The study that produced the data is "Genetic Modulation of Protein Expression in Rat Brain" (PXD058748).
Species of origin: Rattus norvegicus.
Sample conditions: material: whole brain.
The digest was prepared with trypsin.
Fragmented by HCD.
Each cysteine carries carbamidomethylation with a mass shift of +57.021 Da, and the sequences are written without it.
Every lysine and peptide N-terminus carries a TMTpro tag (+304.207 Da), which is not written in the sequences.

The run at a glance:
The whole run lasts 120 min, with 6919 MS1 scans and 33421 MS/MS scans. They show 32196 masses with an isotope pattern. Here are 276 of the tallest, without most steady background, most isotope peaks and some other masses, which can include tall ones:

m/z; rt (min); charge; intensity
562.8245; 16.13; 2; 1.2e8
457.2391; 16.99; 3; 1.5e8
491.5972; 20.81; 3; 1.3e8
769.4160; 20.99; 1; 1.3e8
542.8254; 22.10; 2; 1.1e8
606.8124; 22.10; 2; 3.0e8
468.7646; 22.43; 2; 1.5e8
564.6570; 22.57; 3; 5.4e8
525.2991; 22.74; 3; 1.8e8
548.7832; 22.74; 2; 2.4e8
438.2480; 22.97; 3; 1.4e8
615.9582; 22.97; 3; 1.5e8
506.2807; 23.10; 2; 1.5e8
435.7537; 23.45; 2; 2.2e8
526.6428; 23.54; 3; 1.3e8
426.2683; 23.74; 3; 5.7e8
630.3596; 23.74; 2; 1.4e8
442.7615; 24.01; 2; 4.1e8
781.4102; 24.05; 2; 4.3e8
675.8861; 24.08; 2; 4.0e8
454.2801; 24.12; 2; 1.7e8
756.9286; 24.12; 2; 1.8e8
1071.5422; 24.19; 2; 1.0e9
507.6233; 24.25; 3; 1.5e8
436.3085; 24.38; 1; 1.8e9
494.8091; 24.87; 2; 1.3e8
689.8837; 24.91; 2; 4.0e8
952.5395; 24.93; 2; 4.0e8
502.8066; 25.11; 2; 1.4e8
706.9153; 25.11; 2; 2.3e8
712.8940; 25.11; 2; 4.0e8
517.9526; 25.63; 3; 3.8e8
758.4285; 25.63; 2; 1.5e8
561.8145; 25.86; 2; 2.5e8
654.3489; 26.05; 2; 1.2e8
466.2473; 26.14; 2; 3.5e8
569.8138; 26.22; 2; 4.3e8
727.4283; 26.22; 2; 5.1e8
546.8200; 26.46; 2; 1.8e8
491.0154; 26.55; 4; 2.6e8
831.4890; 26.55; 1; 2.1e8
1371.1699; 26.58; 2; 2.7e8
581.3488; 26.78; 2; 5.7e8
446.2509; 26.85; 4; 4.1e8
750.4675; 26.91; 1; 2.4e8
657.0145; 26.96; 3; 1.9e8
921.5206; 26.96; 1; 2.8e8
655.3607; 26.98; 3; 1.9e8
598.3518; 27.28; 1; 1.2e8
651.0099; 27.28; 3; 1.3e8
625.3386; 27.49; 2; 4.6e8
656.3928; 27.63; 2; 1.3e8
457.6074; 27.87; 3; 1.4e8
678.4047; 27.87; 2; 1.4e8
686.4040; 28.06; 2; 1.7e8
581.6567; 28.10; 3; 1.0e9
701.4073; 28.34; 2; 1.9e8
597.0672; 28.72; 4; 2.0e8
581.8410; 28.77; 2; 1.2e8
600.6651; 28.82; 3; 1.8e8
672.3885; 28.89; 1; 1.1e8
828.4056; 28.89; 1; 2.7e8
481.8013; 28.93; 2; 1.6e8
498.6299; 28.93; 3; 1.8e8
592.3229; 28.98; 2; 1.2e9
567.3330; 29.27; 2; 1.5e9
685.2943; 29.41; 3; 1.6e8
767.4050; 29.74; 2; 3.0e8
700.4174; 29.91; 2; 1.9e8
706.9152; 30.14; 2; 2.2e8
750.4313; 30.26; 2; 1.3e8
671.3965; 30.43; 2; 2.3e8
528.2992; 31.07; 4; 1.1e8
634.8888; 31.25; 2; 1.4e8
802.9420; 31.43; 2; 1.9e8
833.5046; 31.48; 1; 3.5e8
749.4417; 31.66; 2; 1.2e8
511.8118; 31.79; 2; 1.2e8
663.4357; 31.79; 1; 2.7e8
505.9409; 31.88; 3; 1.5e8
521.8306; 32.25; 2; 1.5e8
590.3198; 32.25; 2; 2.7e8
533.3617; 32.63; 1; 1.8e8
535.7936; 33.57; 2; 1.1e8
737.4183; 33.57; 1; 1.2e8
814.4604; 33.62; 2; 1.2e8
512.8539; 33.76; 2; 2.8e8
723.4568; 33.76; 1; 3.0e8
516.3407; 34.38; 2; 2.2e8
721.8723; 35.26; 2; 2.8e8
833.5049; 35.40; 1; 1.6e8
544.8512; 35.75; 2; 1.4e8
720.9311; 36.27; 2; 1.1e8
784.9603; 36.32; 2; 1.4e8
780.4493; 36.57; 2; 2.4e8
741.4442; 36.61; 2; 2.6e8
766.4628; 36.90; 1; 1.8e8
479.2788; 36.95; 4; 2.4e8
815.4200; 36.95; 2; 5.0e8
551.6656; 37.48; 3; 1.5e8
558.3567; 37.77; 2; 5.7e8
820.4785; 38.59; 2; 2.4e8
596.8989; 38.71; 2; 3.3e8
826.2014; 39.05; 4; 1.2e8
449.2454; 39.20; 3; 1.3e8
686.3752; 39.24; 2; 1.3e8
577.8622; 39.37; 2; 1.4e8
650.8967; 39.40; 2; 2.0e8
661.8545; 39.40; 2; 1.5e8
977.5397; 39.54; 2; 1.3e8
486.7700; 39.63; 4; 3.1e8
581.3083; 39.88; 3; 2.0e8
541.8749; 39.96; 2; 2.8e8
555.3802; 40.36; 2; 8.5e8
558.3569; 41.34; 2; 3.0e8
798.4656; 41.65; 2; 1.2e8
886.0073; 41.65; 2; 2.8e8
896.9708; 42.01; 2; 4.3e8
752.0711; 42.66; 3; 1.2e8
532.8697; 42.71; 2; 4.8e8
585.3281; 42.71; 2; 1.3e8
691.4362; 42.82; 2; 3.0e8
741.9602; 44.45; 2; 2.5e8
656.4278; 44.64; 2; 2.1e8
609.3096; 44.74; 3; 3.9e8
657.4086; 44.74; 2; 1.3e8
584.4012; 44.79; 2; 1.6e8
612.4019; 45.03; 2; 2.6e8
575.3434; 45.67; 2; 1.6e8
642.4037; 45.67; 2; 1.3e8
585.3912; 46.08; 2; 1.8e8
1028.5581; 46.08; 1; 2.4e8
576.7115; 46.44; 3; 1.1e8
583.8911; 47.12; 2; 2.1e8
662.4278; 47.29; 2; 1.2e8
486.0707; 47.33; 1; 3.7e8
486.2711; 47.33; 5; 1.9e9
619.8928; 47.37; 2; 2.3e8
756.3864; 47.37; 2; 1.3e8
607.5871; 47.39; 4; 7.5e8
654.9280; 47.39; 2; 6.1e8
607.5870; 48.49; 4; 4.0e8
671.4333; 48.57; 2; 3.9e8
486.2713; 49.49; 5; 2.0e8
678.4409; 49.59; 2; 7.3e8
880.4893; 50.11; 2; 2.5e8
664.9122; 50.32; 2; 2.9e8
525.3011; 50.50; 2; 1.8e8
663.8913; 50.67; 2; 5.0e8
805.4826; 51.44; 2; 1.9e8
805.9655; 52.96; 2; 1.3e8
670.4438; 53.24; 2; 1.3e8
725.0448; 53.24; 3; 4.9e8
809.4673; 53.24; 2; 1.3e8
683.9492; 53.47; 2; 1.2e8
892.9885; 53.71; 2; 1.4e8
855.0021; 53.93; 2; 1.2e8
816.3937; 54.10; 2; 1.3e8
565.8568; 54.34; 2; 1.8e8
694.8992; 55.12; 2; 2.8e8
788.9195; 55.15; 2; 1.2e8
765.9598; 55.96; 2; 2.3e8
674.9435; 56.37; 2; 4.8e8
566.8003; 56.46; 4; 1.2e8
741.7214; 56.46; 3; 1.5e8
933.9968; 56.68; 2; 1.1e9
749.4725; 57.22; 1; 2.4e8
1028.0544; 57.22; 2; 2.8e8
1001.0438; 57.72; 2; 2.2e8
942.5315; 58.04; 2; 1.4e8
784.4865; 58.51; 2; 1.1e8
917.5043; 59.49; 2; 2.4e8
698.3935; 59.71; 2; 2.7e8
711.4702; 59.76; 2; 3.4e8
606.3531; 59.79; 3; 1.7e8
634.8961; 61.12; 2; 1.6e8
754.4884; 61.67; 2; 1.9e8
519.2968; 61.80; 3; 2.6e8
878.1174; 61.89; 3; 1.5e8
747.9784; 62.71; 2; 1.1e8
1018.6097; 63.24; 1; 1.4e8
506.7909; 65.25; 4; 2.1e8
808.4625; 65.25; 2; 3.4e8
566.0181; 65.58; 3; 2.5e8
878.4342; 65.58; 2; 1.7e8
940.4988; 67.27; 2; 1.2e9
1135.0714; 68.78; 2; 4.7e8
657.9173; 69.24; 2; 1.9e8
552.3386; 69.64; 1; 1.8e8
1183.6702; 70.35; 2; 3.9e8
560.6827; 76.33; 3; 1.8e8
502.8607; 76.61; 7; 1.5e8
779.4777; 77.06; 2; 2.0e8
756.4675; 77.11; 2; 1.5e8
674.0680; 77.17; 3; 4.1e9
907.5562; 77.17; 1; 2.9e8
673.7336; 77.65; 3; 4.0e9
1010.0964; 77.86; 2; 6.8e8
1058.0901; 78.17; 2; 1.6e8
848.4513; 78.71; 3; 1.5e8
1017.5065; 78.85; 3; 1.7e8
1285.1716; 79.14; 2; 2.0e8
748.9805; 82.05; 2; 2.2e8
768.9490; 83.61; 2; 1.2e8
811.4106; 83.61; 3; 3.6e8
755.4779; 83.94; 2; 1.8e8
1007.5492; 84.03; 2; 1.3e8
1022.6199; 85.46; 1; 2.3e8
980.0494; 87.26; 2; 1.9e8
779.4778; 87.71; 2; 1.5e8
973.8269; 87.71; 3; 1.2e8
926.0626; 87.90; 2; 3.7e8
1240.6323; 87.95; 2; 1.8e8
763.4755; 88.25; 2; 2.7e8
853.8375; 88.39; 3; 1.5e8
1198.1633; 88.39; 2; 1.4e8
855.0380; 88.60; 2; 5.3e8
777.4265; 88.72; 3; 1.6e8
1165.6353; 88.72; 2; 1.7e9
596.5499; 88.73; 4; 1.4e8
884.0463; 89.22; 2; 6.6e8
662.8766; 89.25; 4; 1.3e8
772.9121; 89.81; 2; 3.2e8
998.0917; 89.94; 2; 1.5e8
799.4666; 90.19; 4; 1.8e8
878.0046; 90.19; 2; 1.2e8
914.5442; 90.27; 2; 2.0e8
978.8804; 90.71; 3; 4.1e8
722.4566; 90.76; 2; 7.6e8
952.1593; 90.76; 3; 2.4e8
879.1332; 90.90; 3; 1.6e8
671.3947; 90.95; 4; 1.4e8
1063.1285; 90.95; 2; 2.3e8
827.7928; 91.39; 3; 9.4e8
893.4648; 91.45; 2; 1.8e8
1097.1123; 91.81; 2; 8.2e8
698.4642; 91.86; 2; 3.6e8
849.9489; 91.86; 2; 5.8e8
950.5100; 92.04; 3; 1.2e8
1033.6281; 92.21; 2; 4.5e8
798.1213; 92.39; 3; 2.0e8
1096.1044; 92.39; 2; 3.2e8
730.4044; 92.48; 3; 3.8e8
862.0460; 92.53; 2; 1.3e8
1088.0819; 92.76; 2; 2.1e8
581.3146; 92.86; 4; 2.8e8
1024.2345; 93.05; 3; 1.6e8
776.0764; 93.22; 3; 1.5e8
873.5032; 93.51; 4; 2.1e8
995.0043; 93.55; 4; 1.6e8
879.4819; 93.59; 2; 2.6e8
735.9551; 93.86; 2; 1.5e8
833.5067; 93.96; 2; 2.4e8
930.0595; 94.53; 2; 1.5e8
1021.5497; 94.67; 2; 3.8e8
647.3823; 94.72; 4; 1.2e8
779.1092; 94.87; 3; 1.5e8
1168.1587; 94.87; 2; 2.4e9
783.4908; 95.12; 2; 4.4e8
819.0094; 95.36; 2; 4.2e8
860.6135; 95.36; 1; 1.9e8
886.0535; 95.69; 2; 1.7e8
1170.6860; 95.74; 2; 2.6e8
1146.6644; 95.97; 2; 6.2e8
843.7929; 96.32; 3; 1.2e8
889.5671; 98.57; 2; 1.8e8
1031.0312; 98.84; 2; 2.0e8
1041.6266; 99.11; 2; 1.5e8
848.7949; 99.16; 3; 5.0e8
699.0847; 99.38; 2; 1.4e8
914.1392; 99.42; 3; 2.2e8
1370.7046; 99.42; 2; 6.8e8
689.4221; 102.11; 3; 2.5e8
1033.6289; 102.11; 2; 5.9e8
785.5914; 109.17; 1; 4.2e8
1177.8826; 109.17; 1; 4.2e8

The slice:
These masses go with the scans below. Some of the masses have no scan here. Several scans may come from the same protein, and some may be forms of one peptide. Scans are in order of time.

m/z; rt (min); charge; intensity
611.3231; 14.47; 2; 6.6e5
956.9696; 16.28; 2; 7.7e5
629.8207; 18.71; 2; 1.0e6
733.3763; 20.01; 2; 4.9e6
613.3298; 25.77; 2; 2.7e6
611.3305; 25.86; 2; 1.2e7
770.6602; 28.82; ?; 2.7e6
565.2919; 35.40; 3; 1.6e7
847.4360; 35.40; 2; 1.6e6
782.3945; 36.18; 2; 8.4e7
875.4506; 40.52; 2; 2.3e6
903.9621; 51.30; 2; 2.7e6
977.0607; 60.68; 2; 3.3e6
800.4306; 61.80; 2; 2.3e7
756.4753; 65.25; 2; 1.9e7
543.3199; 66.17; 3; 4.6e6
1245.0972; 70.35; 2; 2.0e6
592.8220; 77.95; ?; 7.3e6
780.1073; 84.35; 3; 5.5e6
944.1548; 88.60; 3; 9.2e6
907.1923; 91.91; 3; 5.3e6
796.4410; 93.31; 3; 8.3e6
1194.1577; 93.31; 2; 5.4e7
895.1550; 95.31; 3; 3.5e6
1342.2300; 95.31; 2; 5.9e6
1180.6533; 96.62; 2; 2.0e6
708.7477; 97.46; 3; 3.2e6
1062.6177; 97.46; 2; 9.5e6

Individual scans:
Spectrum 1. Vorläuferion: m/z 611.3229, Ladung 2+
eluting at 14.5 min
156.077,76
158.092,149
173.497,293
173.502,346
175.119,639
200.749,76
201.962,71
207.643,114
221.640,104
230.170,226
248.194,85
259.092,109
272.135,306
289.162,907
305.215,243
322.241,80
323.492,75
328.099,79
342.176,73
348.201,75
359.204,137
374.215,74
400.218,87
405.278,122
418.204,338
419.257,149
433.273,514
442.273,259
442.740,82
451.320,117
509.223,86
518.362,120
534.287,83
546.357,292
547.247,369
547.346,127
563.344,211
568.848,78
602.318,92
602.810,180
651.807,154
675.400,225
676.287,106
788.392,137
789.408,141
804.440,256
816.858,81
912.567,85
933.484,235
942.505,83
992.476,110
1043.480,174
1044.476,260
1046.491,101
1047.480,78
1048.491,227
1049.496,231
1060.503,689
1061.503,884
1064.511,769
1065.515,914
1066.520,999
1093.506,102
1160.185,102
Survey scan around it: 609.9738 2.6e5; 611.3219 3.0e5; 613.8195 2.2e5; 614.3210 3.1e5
Peptide: QIEEENR [50%]; else QLEEENR [50%]
From: Paired amphipathic helix protein Sin3a (Sin3a, D3ZBP2)
Fragment ions (first sequence):
* 158.092 = y1-NH3
* 175.119 = y1
* 272.135 = y2-NH3
* 289.162 = y2
* 305.215 = tag ion
* 405.278 = a1
* 418.204 = y3
* 433.273 = b1
* 518.362 = a2
* 546.357 = b2
* 547.247 = y4
* 602.318 = p-H2O^2
* 602.810 = p-NH3^2
* 675.400 = b3
* 676.287 = y5
* 804.440 = b4
* 933.484 = b5

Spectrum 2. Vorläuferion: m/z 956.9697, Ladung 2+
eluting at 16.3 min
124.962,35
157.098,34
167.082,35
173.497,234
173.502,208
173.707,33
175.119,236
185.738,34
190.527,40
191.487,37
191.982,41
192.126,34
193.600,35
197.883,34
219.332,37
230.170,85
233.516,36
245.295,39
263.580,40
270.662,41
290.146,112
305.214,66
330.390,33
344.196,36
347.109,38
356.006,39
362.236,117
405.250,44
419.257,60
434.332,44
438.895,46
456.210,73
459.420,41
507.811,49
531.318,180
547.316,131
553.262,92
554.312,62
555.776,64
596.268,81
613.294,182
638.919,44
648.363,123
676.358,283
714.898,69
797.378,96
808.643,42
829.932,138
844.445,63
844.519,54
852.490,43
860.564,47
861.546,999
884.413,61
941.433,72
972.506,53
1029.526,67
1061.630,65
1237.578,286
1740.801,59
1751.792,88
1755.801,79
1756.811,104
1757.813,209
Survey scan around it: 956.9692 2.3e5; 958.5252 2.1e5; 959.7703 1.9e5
Peptide: GGQEPAGAGSPSPPEDR [99%]
From: Protocadherin 1 (Pcdh1, A0A8I5XVV3)
Fragment ions:
* 175.119 = y1
* 290.146 = y2
* 305.214 = tag ion
* 362.236 = b1
* 419.257 = b2
* 547.316 = b3
* 596.268 = y5-NH3
* 613.294 = y5
* 648.363 = a4
* 676.358 = b4
* 797.378 = y7
* 844.445 = b6
* 884.413 = y8
* 941.433 = y9
* 972.506 = b8
* 1029.526 = b9
* 1237.578 = y13

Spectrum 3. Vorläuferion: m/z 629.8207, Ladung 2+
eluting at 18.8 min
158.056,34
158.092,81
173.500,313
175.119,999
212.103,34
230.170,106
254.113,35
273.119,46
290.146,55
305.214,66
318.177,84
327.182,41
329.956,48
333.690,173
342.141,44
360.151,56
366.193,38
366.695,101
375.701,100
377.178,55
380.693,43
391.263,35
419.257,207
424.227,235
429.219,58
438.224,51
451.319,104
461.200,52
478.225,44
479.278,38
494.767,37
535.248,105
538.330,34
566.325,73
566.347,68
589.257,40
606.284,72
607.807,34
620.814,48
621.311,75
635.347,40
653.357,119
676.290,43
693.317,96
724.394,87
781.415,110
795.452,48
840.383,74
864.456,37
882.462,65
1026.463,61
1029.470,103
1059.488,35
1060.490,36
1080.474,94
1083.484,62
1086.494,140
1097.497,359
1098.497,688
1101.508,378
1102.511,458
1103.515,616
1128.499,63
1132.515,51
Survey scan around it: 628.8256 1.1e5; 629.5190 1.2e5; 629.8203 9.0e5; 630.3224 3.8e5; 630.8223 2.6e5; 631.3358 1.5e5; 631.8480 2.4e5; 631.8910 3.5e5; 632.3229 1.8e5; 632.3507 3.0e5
Peptide: NFSAGTSDR [99%]
From: Inositol-tetrakisphosphate 1-kinase (Itpk1, D3ZQM7)
Fragment ions:
* 158.092 = y1-NH3
* 175.119 = y1
* 273.119 = y2-NH3
* 290.146 = y2
* 305.214 = tag ion
* 360.151 = y3-NH3
* 377.178 = y3
* 391.263 = a1
* 419.257 = b1
* 461.200 = y4-NH3
* 478.225 = y4
* 535.248 = y5
* 538.330 = a2
* 566.325 = b2
* 589.257 = y6-NH3
* 606.284 = y6
* 620.814 = p-H2O^2
* 621.311 = p-NH3^2
* 635.347 = b3-H2O
* 653.357 = b3
* 676.290 = y7-NH3
* 693.317 = y7
* 724.394 = b4
* 781.415 = b5
* 840.383 = y8
* 864.456 = b6-H2O
* 882.462 = b6

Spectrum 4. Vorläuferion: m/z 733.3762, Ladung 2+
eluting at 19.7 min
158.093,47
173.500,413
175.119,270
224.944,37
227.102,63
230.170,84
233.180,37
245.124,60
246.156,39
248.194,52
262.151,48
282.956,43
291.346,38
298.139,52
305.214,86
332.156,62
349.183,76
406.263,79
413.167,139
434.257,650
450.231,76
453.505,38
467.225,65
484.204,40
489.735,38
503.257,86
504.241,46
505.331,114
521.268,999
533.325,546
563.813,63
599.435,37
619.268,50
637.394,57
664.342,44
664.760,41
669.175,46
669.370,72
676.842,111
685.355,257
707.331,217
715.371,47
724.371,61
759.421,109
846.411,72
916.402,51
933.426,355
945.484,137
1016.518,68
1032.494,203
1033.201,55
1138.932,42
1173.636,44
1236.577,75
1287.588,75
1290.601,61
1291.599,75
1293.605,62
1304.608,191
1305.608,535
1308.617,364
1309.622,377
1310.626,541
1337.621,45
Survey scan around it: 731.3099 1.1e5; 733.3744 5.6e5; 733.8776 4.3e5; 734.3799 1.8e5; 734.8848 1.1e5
Peptide: EVPEADATSSR [99%]
From: C-Jun-amino-terminal kinase-interacting protein 3 (Mapk8ip3, E9PSK7)
Fragment ions:
* 158.093 = y1-NH3
* 175.119 = y1
* 227.102 = int PE
* 245.124 = y2-NH3
* 262.151 = y2
* 298.139 = int PEA
* 305.214 = tag ion
* 332.156 = y3-NH3
* 349.183 = y3
* 406.263 = a1
* 413.167 = int PEAD
* 434.257 = b1
* 450.231 = y4
* 484.204 = int PEADA
* 503.257 = y5-H2O
* 504.241 = y5-NH3
* 505.331 = a2
* 521.268 = y5
* 533.325 = b2
* 619.268 = y6-NH3
* 707.331 = y7
* 724.371 = p-H2O^2
* 759.421 = b4
* 916.402 = y9-NH3
* 933.426 = y9
* 945.484 = b6
* 1016.518 = b7
* 1032.494 = y10

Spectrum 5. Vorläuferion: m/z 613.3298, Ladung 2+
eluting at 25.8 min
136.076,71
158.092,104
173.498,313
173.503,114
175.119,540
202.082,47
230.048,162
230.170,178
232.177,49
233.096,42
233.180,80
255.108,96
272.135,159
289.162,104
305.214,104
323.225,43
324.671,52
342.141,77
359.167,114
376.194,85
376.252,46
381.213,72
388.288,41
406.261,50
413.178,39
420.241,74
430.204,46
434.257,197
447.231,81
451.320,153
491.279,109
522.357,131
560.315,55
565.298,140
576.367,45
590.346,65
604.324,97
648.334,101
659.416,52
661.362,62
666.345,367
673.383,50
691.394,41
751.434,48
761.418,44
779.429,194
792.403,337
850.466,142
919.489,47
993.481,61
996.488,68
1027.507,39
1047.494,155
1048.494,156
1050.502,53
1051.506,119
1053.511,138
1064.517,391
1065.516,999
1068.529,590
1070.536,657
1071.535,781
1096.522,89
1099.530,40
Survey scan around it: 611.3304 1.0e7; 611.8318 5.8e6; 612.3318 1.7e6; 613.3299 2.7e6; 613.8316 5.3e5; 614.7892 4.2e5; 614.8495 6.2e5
Peptide: EMTLASNR [99%]
From: VPS37B subunit of ESCRT-I (Vps37b, D3ZU64)
Fragment ions:
* 158.092 = y1-NH3
* 175.119 = y1
* 272.135 = y2-NH3
* 289.162 = y2
* 305.214 = tag ion
* 359.167 = y3-NH3
* 376.194 = y3
* 406.261 = a1
* 430.204 = y4-NH3
* 434.257 = b1
* 447.231 = y4
* 560.315 = y5
* 565.298 = b2
* 604.324 = p-H2O^2
* 648.334 = b3-H2O
* 661.362 = y6
* 666.345 = b3
* 751.434 = a4
* 761.418 = b4-H2O
* 779.429 = b4
* 792.403 = y7
* 850.466 = b5
* 919.489 = b6-H2O

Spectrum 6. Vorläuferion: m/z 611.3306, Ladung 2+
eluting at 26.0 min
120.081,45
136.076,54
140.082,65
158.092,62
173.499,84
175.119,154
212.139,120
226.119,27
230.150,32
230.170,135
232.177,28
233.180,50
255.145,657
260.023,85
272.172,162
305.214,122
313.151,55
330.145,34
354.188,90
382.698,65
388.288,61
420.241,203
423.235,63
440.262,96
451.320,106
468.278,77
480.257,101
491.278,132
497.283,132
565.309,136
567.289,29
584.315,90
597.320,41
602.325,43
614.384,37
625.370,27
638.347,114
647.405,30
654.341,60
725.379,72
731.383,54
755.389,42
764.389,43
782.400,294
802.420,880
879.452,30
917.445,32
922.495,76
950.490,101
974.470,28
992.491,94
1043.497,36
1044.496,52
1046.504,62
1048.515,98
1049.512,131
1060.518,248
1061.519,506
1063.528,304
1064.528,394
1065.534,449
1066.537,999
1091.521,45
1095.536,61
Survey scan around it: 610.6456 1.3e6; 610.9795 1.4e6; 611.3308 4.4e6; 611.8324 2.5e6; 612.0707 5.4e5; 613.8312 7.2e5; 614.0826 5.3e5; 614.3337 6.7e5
Peptide: DAFSGPAPR [99%]
From: Igh-6 protein (Igh-6, Q569B3)
Fragment ions:
* 120.081 = immonium F
* 158.092 = y1-NH3
* 175.119 = y1
* 226.119 = int GPA
* 255.145 = y2-NH3
* 272.172 = y2
* 305.214 = tag ion
* 313.151 = int SGPA
* 420.241 = b1
* 423.235 = y4-NH3
* 440.262 = y4
* 480.257 = y5-NH3
* 491.278 = b2
* 497.283 = y5
* 567.289 = y6-NH3
* 584.315 = y6
* 602.325 = p-H2O^2
* 638.347 = b3
* 725.379 = b4
* 731.383 = y7
* 764.389 = b5-H2O
* 782.400 = b5
* 802.420 = y8
* 879.452 = b6
* 922.495 = a7
* 950.490 = b7

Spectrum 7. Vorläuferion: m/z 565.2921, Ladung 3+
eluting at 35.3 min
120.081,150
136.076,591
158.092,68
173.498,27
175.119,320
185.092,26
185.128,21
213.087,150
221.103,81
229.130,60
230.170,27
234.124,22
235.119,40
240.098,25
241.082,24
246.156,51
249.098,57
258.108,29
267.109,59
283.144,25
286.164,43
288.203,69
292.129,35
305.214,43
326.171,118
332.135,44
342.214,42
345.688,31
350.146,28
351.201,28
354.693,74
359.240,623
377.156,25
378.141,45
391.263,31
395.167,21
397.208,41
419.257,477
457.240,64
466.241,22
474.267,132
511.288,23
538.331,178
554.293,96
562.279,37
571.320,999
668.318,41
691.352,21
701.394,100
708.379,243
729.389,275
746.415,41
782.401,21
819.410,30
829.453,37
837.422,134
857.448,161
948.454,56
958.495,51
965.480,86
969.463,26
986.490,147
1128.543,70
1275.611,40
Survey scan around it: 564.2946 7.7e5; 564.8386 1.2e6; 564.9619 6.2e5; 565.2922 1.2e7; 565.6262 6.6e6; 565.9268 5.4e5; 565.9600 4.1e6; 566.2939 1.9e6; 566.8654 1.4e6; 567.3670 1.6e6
Peptide: NFYQEHPDLAR [99%]
From: Probable ATP-dependent RNA helicase DDX5 (Ddx5, A0A8I6G4Y3)
Fragment ions:
* 120.081 = immonium F
* 136.076 = immonium Y
* 158.092 = y1-NH3
* 175.119 = y1
* 185.092 = int PD-CO
* 185.128 = int LA
* 213.087 = int PD
* 229.130 = y2-NH3
* 235.119 = int HP
* 240.098 = int QE-H2O
* 246.156 = y2
* 249.098 = int EH-H2O
* 258.108 = int QE
* 267.109 = int EH
* 286.164 = y5^2
* 292.129 = int YQ
* 305.214 = tag ion
* 326.171 = int PDL
* 342.214 = y3-NH3
* 345.688 = y6-H2O^2
* 350.146 = int HPD
* 354.693 = y6^2
* 359.240 = y3
* 377.156 = int QEH-H2O
* 391.263 = a1
* 395.167 = int QEH
* 397.208 = int PDLA
* 419.257 = b1
* 457.240 = y4-NH3
* 474.267 = y4
* 538.331 = a2
* 554.293 = y5-NH3
* 562.279 = b6^2
* 571.320 = y5
* 668.318 = b8^2
* 691.352 = y6-NH3
* 701.394 = a3
* 708.379 = y6
* 729.389 = b3
* 819.410 = y7-H2O
* 829.453 = a4
* 837.422 = y7
* 857.448 = b4
* 948.454 = y8-NH3
* 958.495 = a5
* 965.480 = y8
* 969.463 = b5-NH3
* 986.490 = b5
* 1128.543 = y9
* 1275.611 = y10

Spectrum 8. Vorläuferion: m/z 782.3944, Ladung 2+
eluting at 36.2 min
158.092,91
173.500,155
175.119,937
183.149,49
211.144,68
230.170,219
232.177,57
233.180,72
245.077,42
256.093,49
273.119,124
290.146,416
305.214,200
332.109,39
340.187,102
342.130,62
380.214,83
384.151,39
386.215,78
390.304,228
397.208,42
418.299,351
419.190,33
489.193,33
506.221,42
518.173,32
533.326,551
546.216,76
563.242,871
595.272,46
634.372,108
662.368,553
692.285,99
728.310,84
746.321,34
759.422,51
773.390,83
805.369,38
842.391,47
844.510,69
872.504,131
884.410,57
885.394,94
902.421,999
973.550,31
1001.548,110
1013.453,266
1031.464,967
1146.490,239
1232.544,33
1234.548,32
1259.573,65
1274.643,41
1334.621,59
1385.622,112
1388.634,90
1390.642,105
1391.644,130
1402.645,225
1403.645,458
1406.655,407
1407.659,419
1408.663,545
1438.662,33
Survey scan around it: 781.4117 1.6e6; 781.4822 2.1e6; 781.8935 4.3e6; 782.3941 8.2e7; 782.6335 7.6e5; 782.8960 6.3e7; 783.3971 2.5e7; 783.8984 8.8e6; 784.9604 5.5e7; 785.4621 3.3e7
Peptide: IDEPLEGSEDR [99%]
From: Heterogeneous nuclear ribonucleoprotein K (Hnrnpk, P61980)
Fragment ions:
* 158.092 = y1-NH3
* 175.119 = y1
* 183.149 = int PL-CO
* 211.144 = int PL
* 245.077 = int DE
* 273.119 = y2-NH3
* 290.146 = y2
* 305.214 = tag ion
* 332.109 = int SED
* 340.187 = int EPL
* 342.130 = int DEP
* 390.304 = a1
* 397.208 = int PLEG
* 418.299 = b1
* 419.190 = y3
* 489.193 = y4-NH3
* 506.221 = y4
* 533.326 = b2
* 546.216 = y5-NH3
* 563.242 = y5
* 634.372 = a3
* 662.368 = b3
* 692.285 = y6
* 759.422 = b4
* 773.390 = p-H2O^2
* 805.369 = y7
* 844.510 = a5
* 872.504 = b5
* 884.410 = y8-H2O
* 885.394 = y8-NH3
* 902.421 = y8
* 973.550 = a6
* 1001.548 = b6
* 1013.453 = y9-H2O
* 1031.464 = y9
* 1146.490 = y10
* 1274.643 = b9

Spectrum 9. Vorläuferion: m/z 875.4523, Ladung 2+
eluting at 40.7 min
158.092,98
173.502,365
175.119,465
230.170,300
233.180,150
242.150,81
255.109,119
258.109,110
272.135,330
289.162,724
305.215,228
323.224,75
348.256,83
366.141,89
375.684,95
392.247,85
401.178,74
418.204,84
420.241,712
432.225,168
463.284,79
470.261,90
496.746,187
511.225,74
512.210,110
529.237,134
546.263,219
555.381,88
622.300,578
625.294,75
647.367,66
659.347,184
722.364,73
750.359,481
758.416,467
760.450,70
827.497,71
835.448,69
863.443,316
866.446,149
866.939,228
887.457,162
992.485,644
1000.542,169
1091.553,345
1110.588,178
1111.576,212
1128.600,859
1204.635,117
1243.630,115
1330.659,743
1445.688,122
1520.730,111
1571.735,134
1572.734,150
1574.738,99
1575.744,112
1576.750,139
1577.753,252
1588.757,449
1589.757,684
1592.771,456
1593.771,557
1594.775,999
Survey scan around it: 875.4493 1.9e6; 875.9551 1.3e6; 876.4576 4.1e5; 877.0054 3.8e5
Peptide: DSDQLEVIQENR [99%]
From: E3 ubiquitin-protein ligase UBR4 (Ubr4, Q2TL32)
Fragment ions:
* 158.092 = y1-NH3
* 175.119 = y1
* 242.150 = int QL
* 258.109 = int QE
* 272.135 = y2-NH3
* 289.162 = y2
* 305.215 = tag ion
* 392.247 = a1
* 401.178 = y3-NH3
* 418.204 = y3
* 420.241 = b1
* 470.261 = int QLEV
* 529.237 = y4-NH3
* 546.263 = y4
* 622.300 = b3
* 659.347 = y5
* 722.364 = a4
* 750.359 = b4
* 758.416 = y6
* 835.448 = a5
* 863.443 = b5
* 866.446 = p-H2O^2
* 866.939 = p-NH3^2
* 887.457 = y7
* 992.485 = b6
* 1000.542 = y8
* 1091.553 = b7
* 1110.588 = y9-H2O
* 1111.576 = y9-NH3
* 1128.600 = y9
* 1204.635 = b8
* 1243.630 = y10
* 1330.659 = y11

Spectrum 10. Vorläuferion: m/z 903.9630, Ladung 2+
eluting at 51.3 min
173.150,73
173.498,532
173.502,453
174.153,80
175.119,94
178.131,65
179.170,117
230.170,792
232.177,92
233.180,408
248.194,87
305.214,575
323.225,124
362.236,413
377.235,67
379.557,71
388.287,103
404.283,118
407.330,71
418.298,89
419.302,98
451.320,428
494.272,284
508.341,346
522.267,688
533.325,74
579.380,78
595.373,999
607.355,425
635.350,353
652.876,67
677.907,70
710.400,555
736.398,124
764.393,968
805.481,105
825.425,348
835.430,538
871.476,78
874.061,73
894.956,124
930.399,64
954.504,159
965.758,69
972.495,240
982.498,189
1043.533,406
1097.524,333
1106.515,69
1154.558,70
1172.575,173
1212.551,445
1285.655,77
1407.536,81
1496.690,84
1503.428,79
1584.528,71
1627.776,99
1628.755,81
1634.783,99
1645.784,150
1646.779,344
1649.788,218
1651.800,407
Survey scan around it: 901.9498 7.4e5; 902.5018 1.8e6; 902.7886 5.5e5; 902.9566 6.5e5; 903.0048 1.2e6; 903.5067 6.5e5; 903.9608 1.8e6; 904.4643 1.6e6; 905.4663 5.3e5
Peptide: GCIEAFDDSGK [99%]
From: RAS guanyl-releasing protein 2 (Rasgrp2, P0C643)
Fragment ions:
* 305.214 = tag ion
* 362.236 = b1
* 451.320 = y1
* 494.272 = a2
* 508.341 = y2
* 522.267 = b2
* 595.373 = y3
* 607.355 = a3
* 635.350 = b3
* 710.400 = y4
* 736.398 = a4
* 764.393 = b4
* 825.425 = y5
* 835.430 = b5
* 894.956 = p-H2O^2
* 954.504 = a6
* 972.495 = y6
* 982.498 = b6
* 1043.533 = y7
* 1097.524 = b7
* 1154.558 = y8-H2O
* 1172.575 = y8
* 1212.551 = b8
* 1285.655 = y9

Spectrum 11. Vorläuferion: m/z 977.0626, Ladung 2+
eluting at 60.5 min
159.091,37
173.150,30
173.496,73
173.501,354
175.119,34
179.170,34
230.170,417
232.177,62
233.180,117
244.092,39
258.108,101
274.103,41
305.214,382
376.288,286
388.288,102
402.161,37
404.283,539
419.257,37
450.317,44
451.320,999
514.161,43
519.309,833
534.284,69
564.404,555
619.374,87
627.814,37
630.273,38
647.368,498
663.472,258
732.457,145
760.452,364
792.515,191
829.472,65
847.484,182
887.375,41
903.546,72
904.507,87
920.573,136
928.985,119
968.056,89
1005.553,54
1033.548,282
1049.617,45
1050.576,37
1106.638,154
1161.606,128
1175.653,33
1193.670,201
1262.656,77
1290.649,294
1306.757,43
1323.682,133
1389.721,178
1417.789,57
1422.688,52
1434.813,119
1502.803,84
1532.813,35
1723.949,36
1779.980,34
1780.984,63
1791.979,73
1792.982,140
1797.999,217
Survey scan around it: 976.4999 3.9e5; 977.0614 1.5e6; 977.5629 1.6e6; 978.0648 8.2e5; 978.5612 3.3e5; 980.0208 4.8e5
Peptide: VDQLSGEQEVLK [99%]
From: C-Jun-amino-terminal kinase-interacting protein 3 (Mapk8ip3, E9PSK7)
Fragment ions:
* 244.092 = int DQ
* 258.108 = int EQ
* 274.103 = int SGE
* 305.214 = tag ion
* 376.288 = a1
* 402.161 = int SGEQ
* 404.283 = b1
* 451.320 = y1
* 519.309 = b2
* 564.404 = y2
* 619.374 = a3
* 647.368 = b3
* 663.472 = y3
* 732.457 = a4
* 760.452 = b4
* 792.515 = y4
* 829.472 = b5-H2O
* 847.484 = b5
* 903.546 = y5-NH3
* 904.507 = b6
* 920.573 = y5
* 968.056 = p-H2O^2
* 1005.553 = a7
* 1033.548 = b7
* 1049.617 = y6
* 1106.638 = y7
* 1161.606 = b8
* 1175.653 = y8-H2O
* 1193.670 = y8
* 1262.656 = a9
* 1290.649 = b9
* 1306.757 = y9
* 1389.721 = b10
* 1417.789 = y10-NH3
* 1434.813 = y10
* 1502.803 = b11
* 1532.813 = y11-NH3

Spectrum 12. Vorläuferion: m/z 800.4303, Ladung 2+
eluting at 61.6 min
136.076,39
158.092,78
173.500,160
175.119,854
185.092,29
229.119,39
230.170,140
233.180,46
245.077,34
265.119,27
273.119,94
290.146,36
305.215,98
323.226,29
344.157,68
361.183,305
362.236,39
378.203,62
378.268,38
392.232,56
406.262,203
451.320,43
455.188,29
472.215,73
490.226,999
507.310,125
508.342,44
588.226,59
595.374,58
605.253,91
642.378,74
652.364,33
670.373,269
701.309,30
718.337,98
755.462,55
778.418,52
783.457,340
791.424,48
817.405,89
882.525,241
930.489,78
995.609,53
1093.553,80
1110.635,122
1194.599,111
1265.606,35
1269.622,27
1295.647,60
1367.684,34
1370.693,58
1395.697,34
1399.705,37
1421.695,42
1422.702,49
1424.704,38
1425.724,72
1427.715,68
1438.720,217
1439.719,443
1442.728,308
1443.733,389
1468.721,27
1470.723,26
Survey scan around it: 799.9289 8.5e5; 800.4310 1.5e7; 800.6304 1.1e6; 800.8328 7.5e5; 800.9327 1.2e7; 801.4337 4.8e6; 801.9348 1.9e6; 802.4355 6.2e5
Peptide: TTYLVLDEADR [99%]
From: Probable ATP-dependent RNA helicase DDX5 (Ddx5, A0A8I6G4Y3)
Fragment ions:
* 136.076 = immonium Y
* 158.092 = y1-NH3
* 175.119 = y1
* 229.119 = int LD
* 245.077 = int DE
* 265.119 = int TY
* 273.119 = y2-NH3
* 290.146 = y2
* 305.215 = tag ion
* 344.157 = y3-NH3
* 361.183 = y3
* 378.203 = int TYL
* 378.268 = a1
* 406.262 = b1
* 472.215 = y4-H2O
* 490.226 = y4
* 507.310 = b2
* 588.226 = y5-NH3
* 605.253 = y5
* 642.378 = a3
* 652.364 = b3-H2O
* 670.373 = b3
* 701.309 = y6-NH3
* 718.337 = y6
* 755.462 = a4
* 783.457 = b4
* 791.424 = p-H2O^2
* 817.405 = y7
* 882.525 = b5
* 930.489 = y8
* 995.609 = b6
* 1093.553 = y9
* 1110.635 = b7
* 1194.599 = y10

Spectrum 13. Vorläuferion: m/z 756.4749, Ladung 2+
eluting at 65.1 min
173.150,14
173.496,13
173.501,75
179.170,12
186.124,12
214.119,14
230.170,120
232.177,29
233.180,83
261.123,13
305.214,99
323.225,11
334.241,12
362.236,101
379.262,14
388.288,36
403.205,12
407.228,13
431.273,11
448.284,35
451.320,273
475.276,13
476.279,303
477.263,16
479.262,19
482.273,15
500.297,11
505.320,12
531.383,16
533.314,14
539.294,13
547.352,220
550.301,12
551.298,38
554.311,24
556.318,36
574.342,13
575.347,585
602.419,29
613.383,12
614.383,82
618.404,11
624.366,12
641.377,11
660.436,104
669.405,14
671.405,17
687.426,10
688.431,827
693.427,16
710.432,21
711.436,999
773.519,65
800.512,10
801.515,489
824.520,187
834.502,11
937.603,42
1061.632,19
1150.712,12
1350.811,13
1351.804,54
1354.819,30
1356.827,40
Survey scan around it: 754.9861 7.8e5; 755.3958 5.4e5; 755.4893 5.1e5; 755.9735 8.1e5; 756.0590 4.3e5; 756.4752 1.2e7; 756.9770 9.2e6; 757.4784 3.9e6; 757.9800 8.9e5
Peptide: GNVIIPYK [99%]
From: Sodium/calcium exchanger 1 (Slc8a1, Q01728)
Fragment ions:
* 186.124 = int NV-CO
* 214.119 = int NV
* 261.123 = int PY
* 305.214 = tag ion
* 334.241 = a1
* 362.236 = b1
* 448.284 = a2
* 451.320 = y1
* 476.279 = b2
* 547.352 = a3
* 575.347 = b3
* 614.383 = y2
* 660.436 = a4
* 671.405 = b4-NH3
* 688.431 = b4
* 693.427 = y3-H2O
* 711.436 = y3
* 773.519 = a5
* 801.515 = b5
* 824.520 = y4
* 937.603 = y5
* 1061.632 = b7
* 1150.712 = y7

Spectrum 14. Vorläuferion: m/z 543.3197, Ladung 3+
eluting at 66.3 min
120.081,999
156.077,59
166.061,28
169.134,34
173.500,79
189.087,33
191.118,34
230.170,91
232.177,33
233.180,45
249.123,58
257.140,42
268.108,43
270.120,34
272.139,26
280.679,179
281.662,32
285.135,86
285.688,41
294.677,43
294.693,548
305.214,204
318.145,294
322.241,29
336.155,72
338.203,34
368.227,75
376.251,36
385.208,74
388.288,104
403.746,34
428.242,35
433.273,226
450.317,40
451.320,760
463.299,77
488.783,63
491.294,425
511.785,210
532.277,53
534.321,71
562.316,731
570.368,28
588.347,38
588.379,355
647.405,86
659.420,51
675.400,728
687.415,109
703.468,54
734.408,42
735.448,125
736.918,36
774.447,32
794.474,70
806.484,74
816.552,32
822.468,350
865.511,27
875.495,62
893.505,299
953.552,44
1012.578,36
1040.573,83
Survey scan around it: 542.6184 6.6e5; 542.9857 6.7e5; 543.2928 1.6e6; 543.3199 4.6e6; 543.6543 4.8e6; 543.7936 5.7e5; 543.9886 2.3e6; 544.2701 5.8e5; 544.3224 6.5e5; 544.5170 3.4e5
Peptide: QELFAFHK [99%]
From: Lethal(2) giant larvae protein homolog 1 (Llgl1, G3V6I1)
Fragment ions:
* 120.081 = immonium F
* 257.140 = int FH-CO
* 285.135 = int FH
* 294.693 = y2^2
* 305.214 = tag ion
* 368.227 = y3^2
* 403.746 = y4^2
* 433.273 = b1
* 451.320 = y1
* 534.321 = a2
* 562.316 = b2
* 570.368 = y2-H2O
* 588.379 = y2
* 647.405 = a3
* 675.400 = b3
* 735.448 = y3
* 794.474 = a4
* 806.484 = y4
* 822.468 = b4
* 865.511 = a5
* 875.495 = b5-H2O
* 893.505 = b5
* 953.552 = y5
* 1012.578 = a6
* 1040.573 = b6

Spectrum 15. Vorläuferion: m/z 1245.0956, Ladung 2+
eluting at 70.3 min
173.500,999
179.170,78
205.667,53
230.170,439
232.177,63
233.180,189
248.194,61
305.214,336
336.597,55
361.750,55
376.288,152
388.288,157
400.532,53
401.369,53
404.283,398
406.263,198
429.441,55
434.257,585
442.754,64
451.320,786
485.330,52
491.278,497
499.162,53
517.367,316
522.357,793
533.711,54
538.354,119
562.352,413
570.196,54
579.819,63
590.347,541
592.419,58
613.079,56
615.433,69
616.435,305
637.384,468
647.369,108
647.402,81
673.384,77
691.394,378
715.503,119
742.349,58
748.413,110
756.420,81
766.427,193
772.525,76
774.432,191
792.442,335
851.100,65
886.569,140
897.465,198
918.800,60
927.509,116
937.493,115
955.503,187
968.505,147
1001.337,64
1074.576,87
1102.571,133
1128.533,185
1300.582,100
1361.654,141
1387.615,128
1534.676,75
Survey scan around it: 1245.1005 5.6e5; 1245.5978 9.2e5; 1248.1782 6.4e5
Peptide: EGVTTYFSGDCAMEDAK [99%]
From: Dipeptidyl peptidase 3 (Dpp3, O55096)
Fragment ions:
* 305.214 = tag ion
* 406.263 = a1
* 434.257 = b1
* 451.320 = y1
* 491.278 = b2
* 522.357 = y2
* 562.352 = a3
* 590.347 = b3
* 637.384 = y3
* 673.384 = b4-H2O
* 691.394 = b4
* 748.413 = y4-H2O
* 766.427 = y4
* 774.432 = b5-H2O
* 792.442 = b5
* 897.465 = y5
* 927.509 = a6
* 937.493 = b6-H2O
* 955.503 = b6
* 968.505 = y6
* 1074.576 = a7
* 1102.571 = b7
* 1128.533 = y7
* 1300.582 = y9
* 1361.654 = b10
* 1387.615 = y10
* 1534.676 = y11

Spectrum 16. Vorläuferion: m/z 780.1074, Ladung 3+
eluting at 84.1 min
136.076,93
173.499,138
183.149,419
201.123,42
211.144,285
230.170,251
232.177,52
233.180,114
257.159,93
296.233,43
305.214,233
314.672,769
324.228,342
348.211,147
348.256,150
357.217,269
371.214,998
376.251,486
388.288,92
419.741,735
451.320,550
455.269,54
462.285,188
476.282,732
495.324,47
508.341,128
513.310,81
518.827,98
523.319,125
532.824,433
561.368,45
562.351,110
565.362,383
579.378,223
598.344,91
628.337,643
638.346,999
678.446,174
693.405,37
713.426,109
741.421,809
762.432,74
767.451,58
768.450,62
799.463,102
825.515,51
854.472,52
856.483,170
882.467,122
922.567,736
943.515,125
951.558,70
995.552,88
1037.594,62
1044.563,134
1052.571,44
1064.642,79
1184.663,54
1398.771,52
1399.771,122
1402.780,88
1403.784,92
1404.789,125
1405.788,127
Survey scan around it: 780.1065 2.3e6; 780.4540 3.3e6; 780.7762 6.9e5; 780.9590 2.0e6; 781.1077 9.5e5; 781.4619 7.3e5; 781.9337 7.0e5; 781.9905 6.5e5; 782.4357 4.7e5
Peptide: AHDIPILMVTSGGYQK [99%]
From: Histone deacetylase 11 (Hdac11, A0ABK0KYX2)
Fragment ions:
* 136.076 = immonium Y
* 183.149 = int IP-CO
* 201.123 = int VT
* 211.144 = int IP
* 257.159 = b2^2
* 305.214 = tag ion
* 314.672 = b3^2
* 324.228 = int IPI
* 348.256 = a1
* 371.214 = b4^2
* 376.251 = b1
* 419.741 = b5^2
* 451.320 = y1
* 455.269 = int PILM
* 476.282 = b6^2
* 513.310 = b2
* 532.824 = b7^2
* 561.368 = y2-H2O
* 562.351 = y2-NH3
* 579.378 = y2
* 598.344 = b8^2
* 628.337 = b3
* 713.426 = a4
* 741.421 = b4
* 799.463 = y4
* 856.483 = y5
* 943.515 = y6
* 951.558 = b6
* 1044.563 = y7
* 1064.642 = b7

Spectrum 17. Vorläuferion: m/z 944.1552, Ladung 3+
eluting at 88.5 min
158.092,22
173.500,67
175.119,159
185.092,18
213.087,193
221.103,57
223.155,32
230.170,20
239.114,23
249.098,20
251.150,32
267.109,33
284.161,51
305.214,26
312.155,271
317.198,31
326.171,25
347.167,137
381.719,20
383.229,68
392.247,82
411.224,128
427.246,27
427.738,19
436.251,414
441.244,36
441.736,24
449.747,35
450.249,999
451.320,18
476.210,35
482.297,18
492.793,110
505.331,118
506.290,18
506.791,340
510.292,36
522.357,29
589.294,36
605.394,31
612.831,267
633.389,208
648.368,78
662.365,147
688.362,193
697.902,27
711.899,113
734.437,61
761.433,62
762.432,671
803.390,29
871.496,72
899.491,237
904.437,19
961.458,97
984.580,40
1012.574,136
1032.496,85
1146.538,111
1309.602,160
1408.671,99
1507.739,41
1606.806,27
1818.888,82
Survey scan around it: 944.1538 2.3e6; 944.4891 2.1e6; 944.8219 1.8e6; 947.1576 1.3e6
Peptide: SLQEHLPDVVVYNAGTDVLEGDR [99%]
From: Histone deacetylase 11 (Hdac11, A0ABK0KYX2)
Fragment ions:
* 158.092 = y1-NH3
* 175.119 = y1
* 185.092 = int PD-CO
* 213.087 = int PD
* 223.155 = int HL-CO
* 239.114 = int EH-CO
* 249.098 = int EH-H2O
* 251.150 = int HL
* 267.109 = int EH
* 305.214 = tag ion
* 312.155 = int PDV
* 326.171 = int LPD
* 347.167 = y3
* 392.247 = b1
* 411.224 = int PDVV
* 441.244 = b5-H2O^2
* 441.736 = b5-NH3^2
* 450.249 = b5^2
* 476.210 = y4
* 505.331 = b2
* 506.791 = b6^2
* 510.292 = int PDVVV
* 589.294 = y5
* 605.394 = a3
* 612.831 = b8^2
* 633.389 = b3
* 662.365 = b9^2
* 688.362 = y6
* 711.899 = b10^2
* 734.437 = a4
* 761.433 = b11^2
* 762.432 = b4
* 803.390 = y7
* 871.496 = a5
* 899.491 = b5
* 904.437 = y8
* 961.458 = y9
* 984.580 = a6
* 1012.574 = b6
* 1032.496 = y10
* 1146.538 = y11
* 1309.602 = y12
* 1408.671 = y13
* 1507.739 = y14
* 1606.806 = y15
* 1818.888 = y17

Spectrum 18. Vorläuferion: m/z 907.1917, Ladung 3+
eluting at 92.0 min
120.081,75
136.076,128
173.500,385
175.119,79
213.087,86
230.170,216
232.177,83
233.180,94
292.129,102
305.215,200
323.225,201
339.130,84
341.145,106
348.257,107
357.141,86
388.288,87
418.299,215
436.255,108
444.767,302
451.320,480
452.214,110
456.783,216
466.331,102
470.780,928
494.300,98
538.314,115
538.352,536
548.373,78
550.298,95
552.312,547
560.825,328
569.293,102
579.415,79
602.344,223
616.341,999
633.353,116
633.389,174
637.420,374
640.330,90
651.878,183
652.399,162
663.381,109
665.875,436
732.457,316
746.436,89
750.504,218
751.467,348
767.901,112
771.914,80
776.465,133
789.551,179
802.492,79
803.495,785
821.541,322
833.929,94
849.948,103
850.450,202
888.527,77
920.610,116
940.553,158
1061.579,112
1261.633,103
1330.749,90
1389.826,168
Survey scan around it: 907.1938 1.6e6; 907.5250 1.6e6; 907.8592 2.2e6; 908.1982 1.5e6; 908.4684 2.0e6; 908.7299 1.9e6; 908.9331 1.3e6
Peptide: LNTVAHYQVPDGSLVALVSK [99%]
From: Plexin-A4 (Plxna4, D3ZES7)
Fragment ions:
* 136.076 = immonium Y
* 213.087 = int PD
* 292.129 = int YQ
* 305.215 = tag ion
* 357.141 = int PDGS
* 418.299 = b1
* 451.320 = y1
* 470.780 = b6^2
* 538.352 = y2
* 552.312 = b7^2
* 569.293 = int PDGSLV
* 616.341 = b8^2
* 633.389 = b3
* 637.420 = y3
* 665.875 = b9^2
* 732.457 = b4
* 750.504 = y4
* 771.914 = b11^2
* 803.495 = b5
* 821.541 = y5
* 920.610 = y6
* 940.553 = b6
* 1330.749 = b9
* 1389.826 = y11

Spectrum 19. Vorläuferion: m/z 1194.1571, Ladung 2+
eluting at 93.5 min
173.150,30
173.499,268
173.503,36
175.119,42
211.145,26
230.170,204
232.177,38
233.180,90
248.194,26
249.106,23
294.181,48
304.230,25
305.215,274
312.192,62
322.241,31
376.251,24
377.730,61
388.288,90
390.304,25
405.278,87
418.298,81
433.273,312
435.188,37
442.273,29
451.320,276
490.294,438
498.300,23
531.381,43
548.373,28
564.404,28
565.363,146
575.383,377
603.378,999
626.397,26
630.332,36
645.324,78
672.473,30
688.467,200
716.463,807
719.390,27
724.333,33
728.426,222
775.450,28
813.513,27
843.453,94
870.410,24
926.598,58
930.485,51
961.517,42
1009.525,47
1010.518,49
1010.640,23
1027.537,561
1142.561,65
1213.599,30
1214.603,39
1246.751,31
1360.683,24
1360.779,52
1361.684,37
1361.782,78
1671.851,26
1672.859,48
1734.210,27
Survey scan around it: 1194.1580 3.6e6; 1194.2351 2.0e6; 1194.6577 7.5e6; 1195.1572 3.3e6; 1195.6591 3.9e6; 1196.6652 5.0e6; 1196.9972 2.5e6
Peptide: QGLLPLTFADPSDYNK [99%]
From: Aconitate hydratase, mitochondrial (Aco2, Q9ER34)
Fragment ions:
* 211.145 = int LP
* 294.181 = int PLT-H2O
* 305.215 = tag ion
* 312.192 = int PLT
* 405.278 = a1
* 433.273 = b1
* 435.188 = int TFAD
* 451.320 = y1
* 490.294 = b2
* 565.363 = y2
* 575.383 = a3
* 603.378 = b3
* 645.324 = int PLTFAD
* 688.467 = a4
* 716.463 = b4
* 728.426 = y3
* 813.513 = b5
* 843.453 = y4
* 926.598 = b6
* 930.485 = y5
* 1009.525 = y6-H2O
* 1010.518 = y6-NH3
* 1027.537 = y6
* 1142.561 = y7
* 1213.599 = y8
* 1214.603 = y8 iso1
* 1360.779 = b10
* 1361.782 = b10 iso1
* 1671.851 = y12
* 1672.859 = y12 iso1

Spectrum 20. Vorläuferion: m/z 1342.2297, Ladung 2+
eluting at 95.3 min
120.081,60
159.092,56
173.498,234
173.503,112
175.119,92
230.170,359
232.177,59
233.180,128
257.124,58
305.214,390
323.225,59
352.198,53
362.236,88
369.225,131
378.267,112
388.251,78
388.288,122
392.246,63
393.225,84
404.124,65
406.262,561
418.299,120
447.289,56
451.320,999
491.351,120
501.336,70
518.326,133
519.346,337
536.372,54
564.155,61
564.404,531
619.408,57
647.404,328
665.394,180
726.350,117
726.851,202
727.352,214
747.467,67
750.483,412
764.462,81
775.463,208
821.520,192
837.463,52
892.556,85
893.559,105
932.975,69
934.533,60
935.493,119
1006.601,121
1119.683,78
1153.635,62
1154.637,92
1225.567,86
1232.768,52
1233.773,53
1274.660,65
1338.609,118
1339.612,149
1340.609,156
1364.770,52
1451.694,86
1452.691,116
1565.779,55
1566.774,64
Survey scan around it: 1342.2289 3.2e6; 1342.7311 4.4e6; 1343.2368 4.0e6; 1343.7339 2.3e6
Peptide: TIQQCCENILLNAAWLK [99%]
From: Aminopeptidase (Npepps, F1M9V7)
Fragment ions:
* 159.092 = immonium W
* 257.124 = int QQ
* 305.214 = tag ion
* 378.267 = a1
* 404.124 = int CEN
* 406.262 = b1
* 451.320 = y1
* 491.351 = a2
* 501.336 = b2-H2O
* 519.346 = b2
* 564.155 = int CCEN
* 564.404 = y2
* 619.408 = a3
* 647.404 = b3
* 747.467 = a4
* 750.483 = y3
* 775.463 = b4
* 821.520 = y4
* 892.556 = y5
* 935.493 = b5
* 1006.601 = y6
* 1119.683 = y7
* 1232.768 = y8
* 1233.773 = y8 iso1
* 1338.609 = b8
* 1339.612 = b8 iso1
* 1340.609 = b8 iso2
* 1451.694 = b9
* 1452.691 = b9 iso1

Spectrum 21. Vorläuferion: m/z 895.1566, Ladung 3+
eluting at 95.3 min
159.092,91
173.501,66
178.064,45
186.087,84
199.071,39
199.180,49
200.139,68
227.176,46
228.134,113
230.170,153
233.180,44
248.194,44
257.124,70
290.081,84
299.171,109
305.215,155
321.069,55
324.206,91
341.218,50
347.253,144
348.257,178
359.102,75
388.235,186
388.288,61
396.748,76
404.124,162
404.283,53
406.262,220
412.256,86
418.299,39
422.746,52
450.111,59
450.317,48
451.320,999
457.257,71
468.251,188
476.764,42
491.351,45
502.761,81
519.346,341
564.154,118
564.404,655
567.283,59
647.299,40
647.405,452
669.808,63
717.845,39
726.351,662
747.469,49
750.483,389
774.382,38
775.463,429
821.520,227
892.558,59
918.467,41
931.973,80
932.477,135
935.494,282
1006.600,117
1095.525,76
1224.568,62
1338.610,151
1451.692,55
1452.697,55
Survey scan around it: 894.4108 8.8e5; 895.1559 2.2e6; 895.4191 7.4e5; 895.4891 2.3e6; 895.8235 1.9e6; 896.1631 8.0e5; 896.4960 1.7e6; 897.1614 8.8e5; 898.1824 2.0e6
The same neutral mass as scan 20, in a different charge state and at about the same time. Shared peaks include that scan's b8, b9, y1, y2, y3, y4, y5 and y6.
Peptide: TIQQCCENILLNAAWLK [99%]
From: Aminopeptidase (Npepps, F1M9V7)
Fragment ions:
* 159.092 = immonium W
* 186.087 = int NA
* 199.180 = int IL-CO
* 200.139 = int NI-CO
* 227.176 = int IL
* 228.134 = int NI
* 257.124 = int QQ
* 290.081 = int CE
* 299.171 = int LNA
* 305.215 = tag ion
* 321.069 = int CC
* 341.218 = int NIL
* 404.124 = int CEN
* 406.262 = b1
* 412.256 = int LLNA
* 450.111 = int CCE
* 451.320 = y1
* 491.351 = a2
* 519.346 = b2
* 564.154 = int CCEN
* 564.404 = y2
* 647.405 = b3
* 747.469 = a4
* 750.483 = y3
* 775.463 = b4
* 821.520 = y4
* 892.558 = y5
* 918.467 = b5-NH3
* 935.494 = b5
* 1006.600 = y6
* 1095.525 = b6
* 1224.568 = b7
* 1338.610 = b8
* 1451.692 = b9
* 1452.697 = b9 iso1

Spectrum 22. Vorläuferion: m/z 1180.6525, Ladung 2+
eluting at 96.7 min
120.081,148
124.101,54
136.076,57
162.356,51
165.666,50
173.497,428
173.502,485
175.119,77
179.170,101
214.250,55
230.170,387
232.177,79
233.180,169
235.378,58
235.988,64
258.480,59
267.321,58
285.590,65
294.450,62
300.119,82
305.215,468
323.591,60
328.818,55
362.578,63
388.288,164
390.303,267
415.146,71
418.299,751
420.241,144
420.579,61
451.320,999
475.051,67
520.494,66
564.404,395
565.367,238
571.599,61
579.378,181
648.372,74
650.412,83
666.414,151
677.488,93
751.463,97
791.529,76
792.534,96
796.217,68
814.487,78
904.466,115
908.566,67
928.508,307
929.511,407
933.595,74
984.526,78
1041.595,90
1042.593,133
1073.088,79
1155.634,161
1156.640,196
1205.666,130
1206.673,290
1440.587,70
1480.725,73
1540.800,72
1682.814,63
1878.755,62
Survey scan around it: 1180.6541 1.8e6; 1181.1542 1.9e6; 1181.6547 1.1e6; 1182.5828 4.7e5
Peptide: LFTFDLNPSDDNILK [99%]
From: Plexin-D1 (Plxnd1, D4AA77)
Fragment ions:
* 120.081 = immonium F
* 300.119 = int PSD
* 305.215 = tag ion
* 390.303 = a1
* 415.146 = int PSDD
* 418.299 = b1
* 451.320 = y1
* 564.404 = y2
* 565.367 = b2
* 666.414 = b3
* 677.488 = y3
* 791.529 = y4
* 928.508 = b5
* 1041.595 = b6
* 1155.634 = b7
* 1156.640 = b7 iso1
* 1205.666 = y8
Likely interfering peptide: DINQEVYNFLATAGAK (2+, m/z 1181.65): y3 579.378, y4 650.412, y5 751.463, b5 904.466, b10 1540.800

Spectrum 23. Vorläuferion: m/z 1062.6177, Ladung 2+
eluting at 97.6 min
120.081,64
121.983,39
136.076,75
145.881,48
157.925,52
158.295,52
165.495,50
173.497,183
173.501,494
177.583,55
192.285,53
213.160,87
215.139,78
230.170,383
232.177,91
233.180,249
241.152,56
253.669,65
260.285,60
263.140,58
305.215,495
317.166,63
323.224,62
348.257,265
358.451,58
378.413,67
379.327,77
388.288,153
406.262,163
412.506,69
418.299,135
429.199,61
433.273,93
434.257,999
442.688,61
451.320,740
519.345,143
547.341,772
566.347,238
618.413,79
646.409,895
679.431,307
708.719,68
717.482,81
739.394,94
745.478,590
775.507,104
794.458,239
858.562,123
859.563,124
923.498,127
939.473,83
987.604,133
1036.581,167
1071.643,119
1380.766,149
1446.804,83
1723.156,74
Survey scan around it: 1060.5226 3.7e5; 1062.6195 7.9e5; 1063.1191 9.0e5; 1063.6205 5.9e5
Peptide: EIVVLETLEDIDK [99%]
From: Reticulocalbin-1 (Rcn1, D3ZUB0)
Fragment ions:
* 213.160 = int IV
* 215.139 = int TL
* 305.215 = tag ion
* 406.262 = a1
* 434.257 = b1
* 451.320 = y1
* 519.345 = a2
* 547.341 = b2
* 566.347 = y2
* 618.413 = a3
* 646.409 = b3
* 679.431 = y3
* 717.482 = a4
* 745.478 = b4
* 794.458 = y4
* 858.562 = b5
* 859.563 = b5 iso1
* 923.498 = y5
* 987.604 = b6
* 1036.581 = y6

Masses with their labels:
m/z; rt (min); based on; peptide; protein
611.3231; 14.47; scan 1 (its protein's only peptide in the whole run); QIEEENR (I or L uncertain); Sin3a (rests on one peptide)
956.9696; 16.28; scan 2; GGQEPAGAGSPSPPEDR; Pcdh1
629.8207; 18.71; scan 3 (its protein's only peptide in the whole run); NFSAGTSDR; Itpk1 (rests on one peptide)
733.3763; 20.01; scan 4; EVPEADATSSR; Mapk8ip3
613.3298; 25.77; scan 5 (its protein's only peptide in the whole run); EMTLASNR; Vps37b (rests on one peptide)
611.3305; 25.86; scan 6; DAFSGPAPR; Igh-6
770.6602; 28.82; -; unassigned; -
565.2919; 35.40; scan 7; NFYQEHPDLAR; Ddx5
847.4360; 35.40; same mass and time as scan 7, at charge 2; NFYQEHPDLAR; Ddx5
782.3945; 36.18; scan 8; IDEPLEGSEDR; Hnrnpk
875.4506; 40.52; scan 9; DSDQLEVIQENR; Ubr4
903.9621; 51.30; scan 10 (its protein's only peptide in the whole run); GCIEAFDDSGK; Rasgrp2 (rests on one peptide)
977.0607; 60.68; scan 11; VDQLSGEQEVLK; Mapk8ip3
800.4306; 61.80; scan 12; TTYLVLDEADR; Ddx5
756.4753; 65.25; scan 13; GNVIIPYK; Slc8a1
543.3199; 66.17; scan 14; QELFAFHK; Llgl1
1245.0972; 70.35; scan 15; EGVTTYFSGDCAMEDAK; Dpp3
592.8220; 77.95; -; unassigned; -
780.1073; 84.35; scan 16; AHDIPILMVTSGGYQK; Hdac11
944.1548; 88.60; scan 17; SLQEHLPDVVVYNAGTDVLEGDR; Hdac11
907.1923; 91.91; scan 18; LNTVAHYQVPDGSLVALVSK; Plxna4
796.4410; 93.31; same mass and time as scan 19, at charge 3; QGLLPLTFADPSDYNK; Aco2
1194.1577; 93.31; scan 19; QGLLPLTFADPSDYNK; Aco2
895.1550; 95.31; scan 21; TIQQCCENILLNAAWLK; Npepps
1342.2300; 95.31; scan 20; TIQQCCENILLNAAWLK; Npepps
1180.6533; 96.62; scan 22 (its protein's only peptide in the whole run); LFTFDLNPSDDNILK; Plxnd1 (rests on one peptide)
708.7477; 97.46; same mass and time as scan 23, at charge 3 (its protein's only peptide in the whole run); EIVVLETLEDIDK; Rcn1 (rests on one peptide)
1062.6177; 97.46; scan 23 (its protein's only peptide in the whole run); EIVVLETLEDIDK; Rcn1 (rests on one peptide)

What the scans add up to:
- Scans 4 and 11: 2 peptides of C-Jun-amino-terminal kinase-interacting protein 3 (Mapk8ip3, E9PSK7). These scans cover residues 443-454 and 748-758 of its 1322 residues.
- Scans 7 and 12: 2 peptides of Probable ATP-dependent RNA helicase DDX5 (Ddx5, A0A8I6G4Y3). These scans cover residues 59-69 and 244-254 of its 617 residues.
- Scans 16 and 17: 2 peptides of Histone deacetylase 11 (Hdac11, A0ABK0KYX2). These scans cover residues 334-356 and 380-395 of its 436 residues.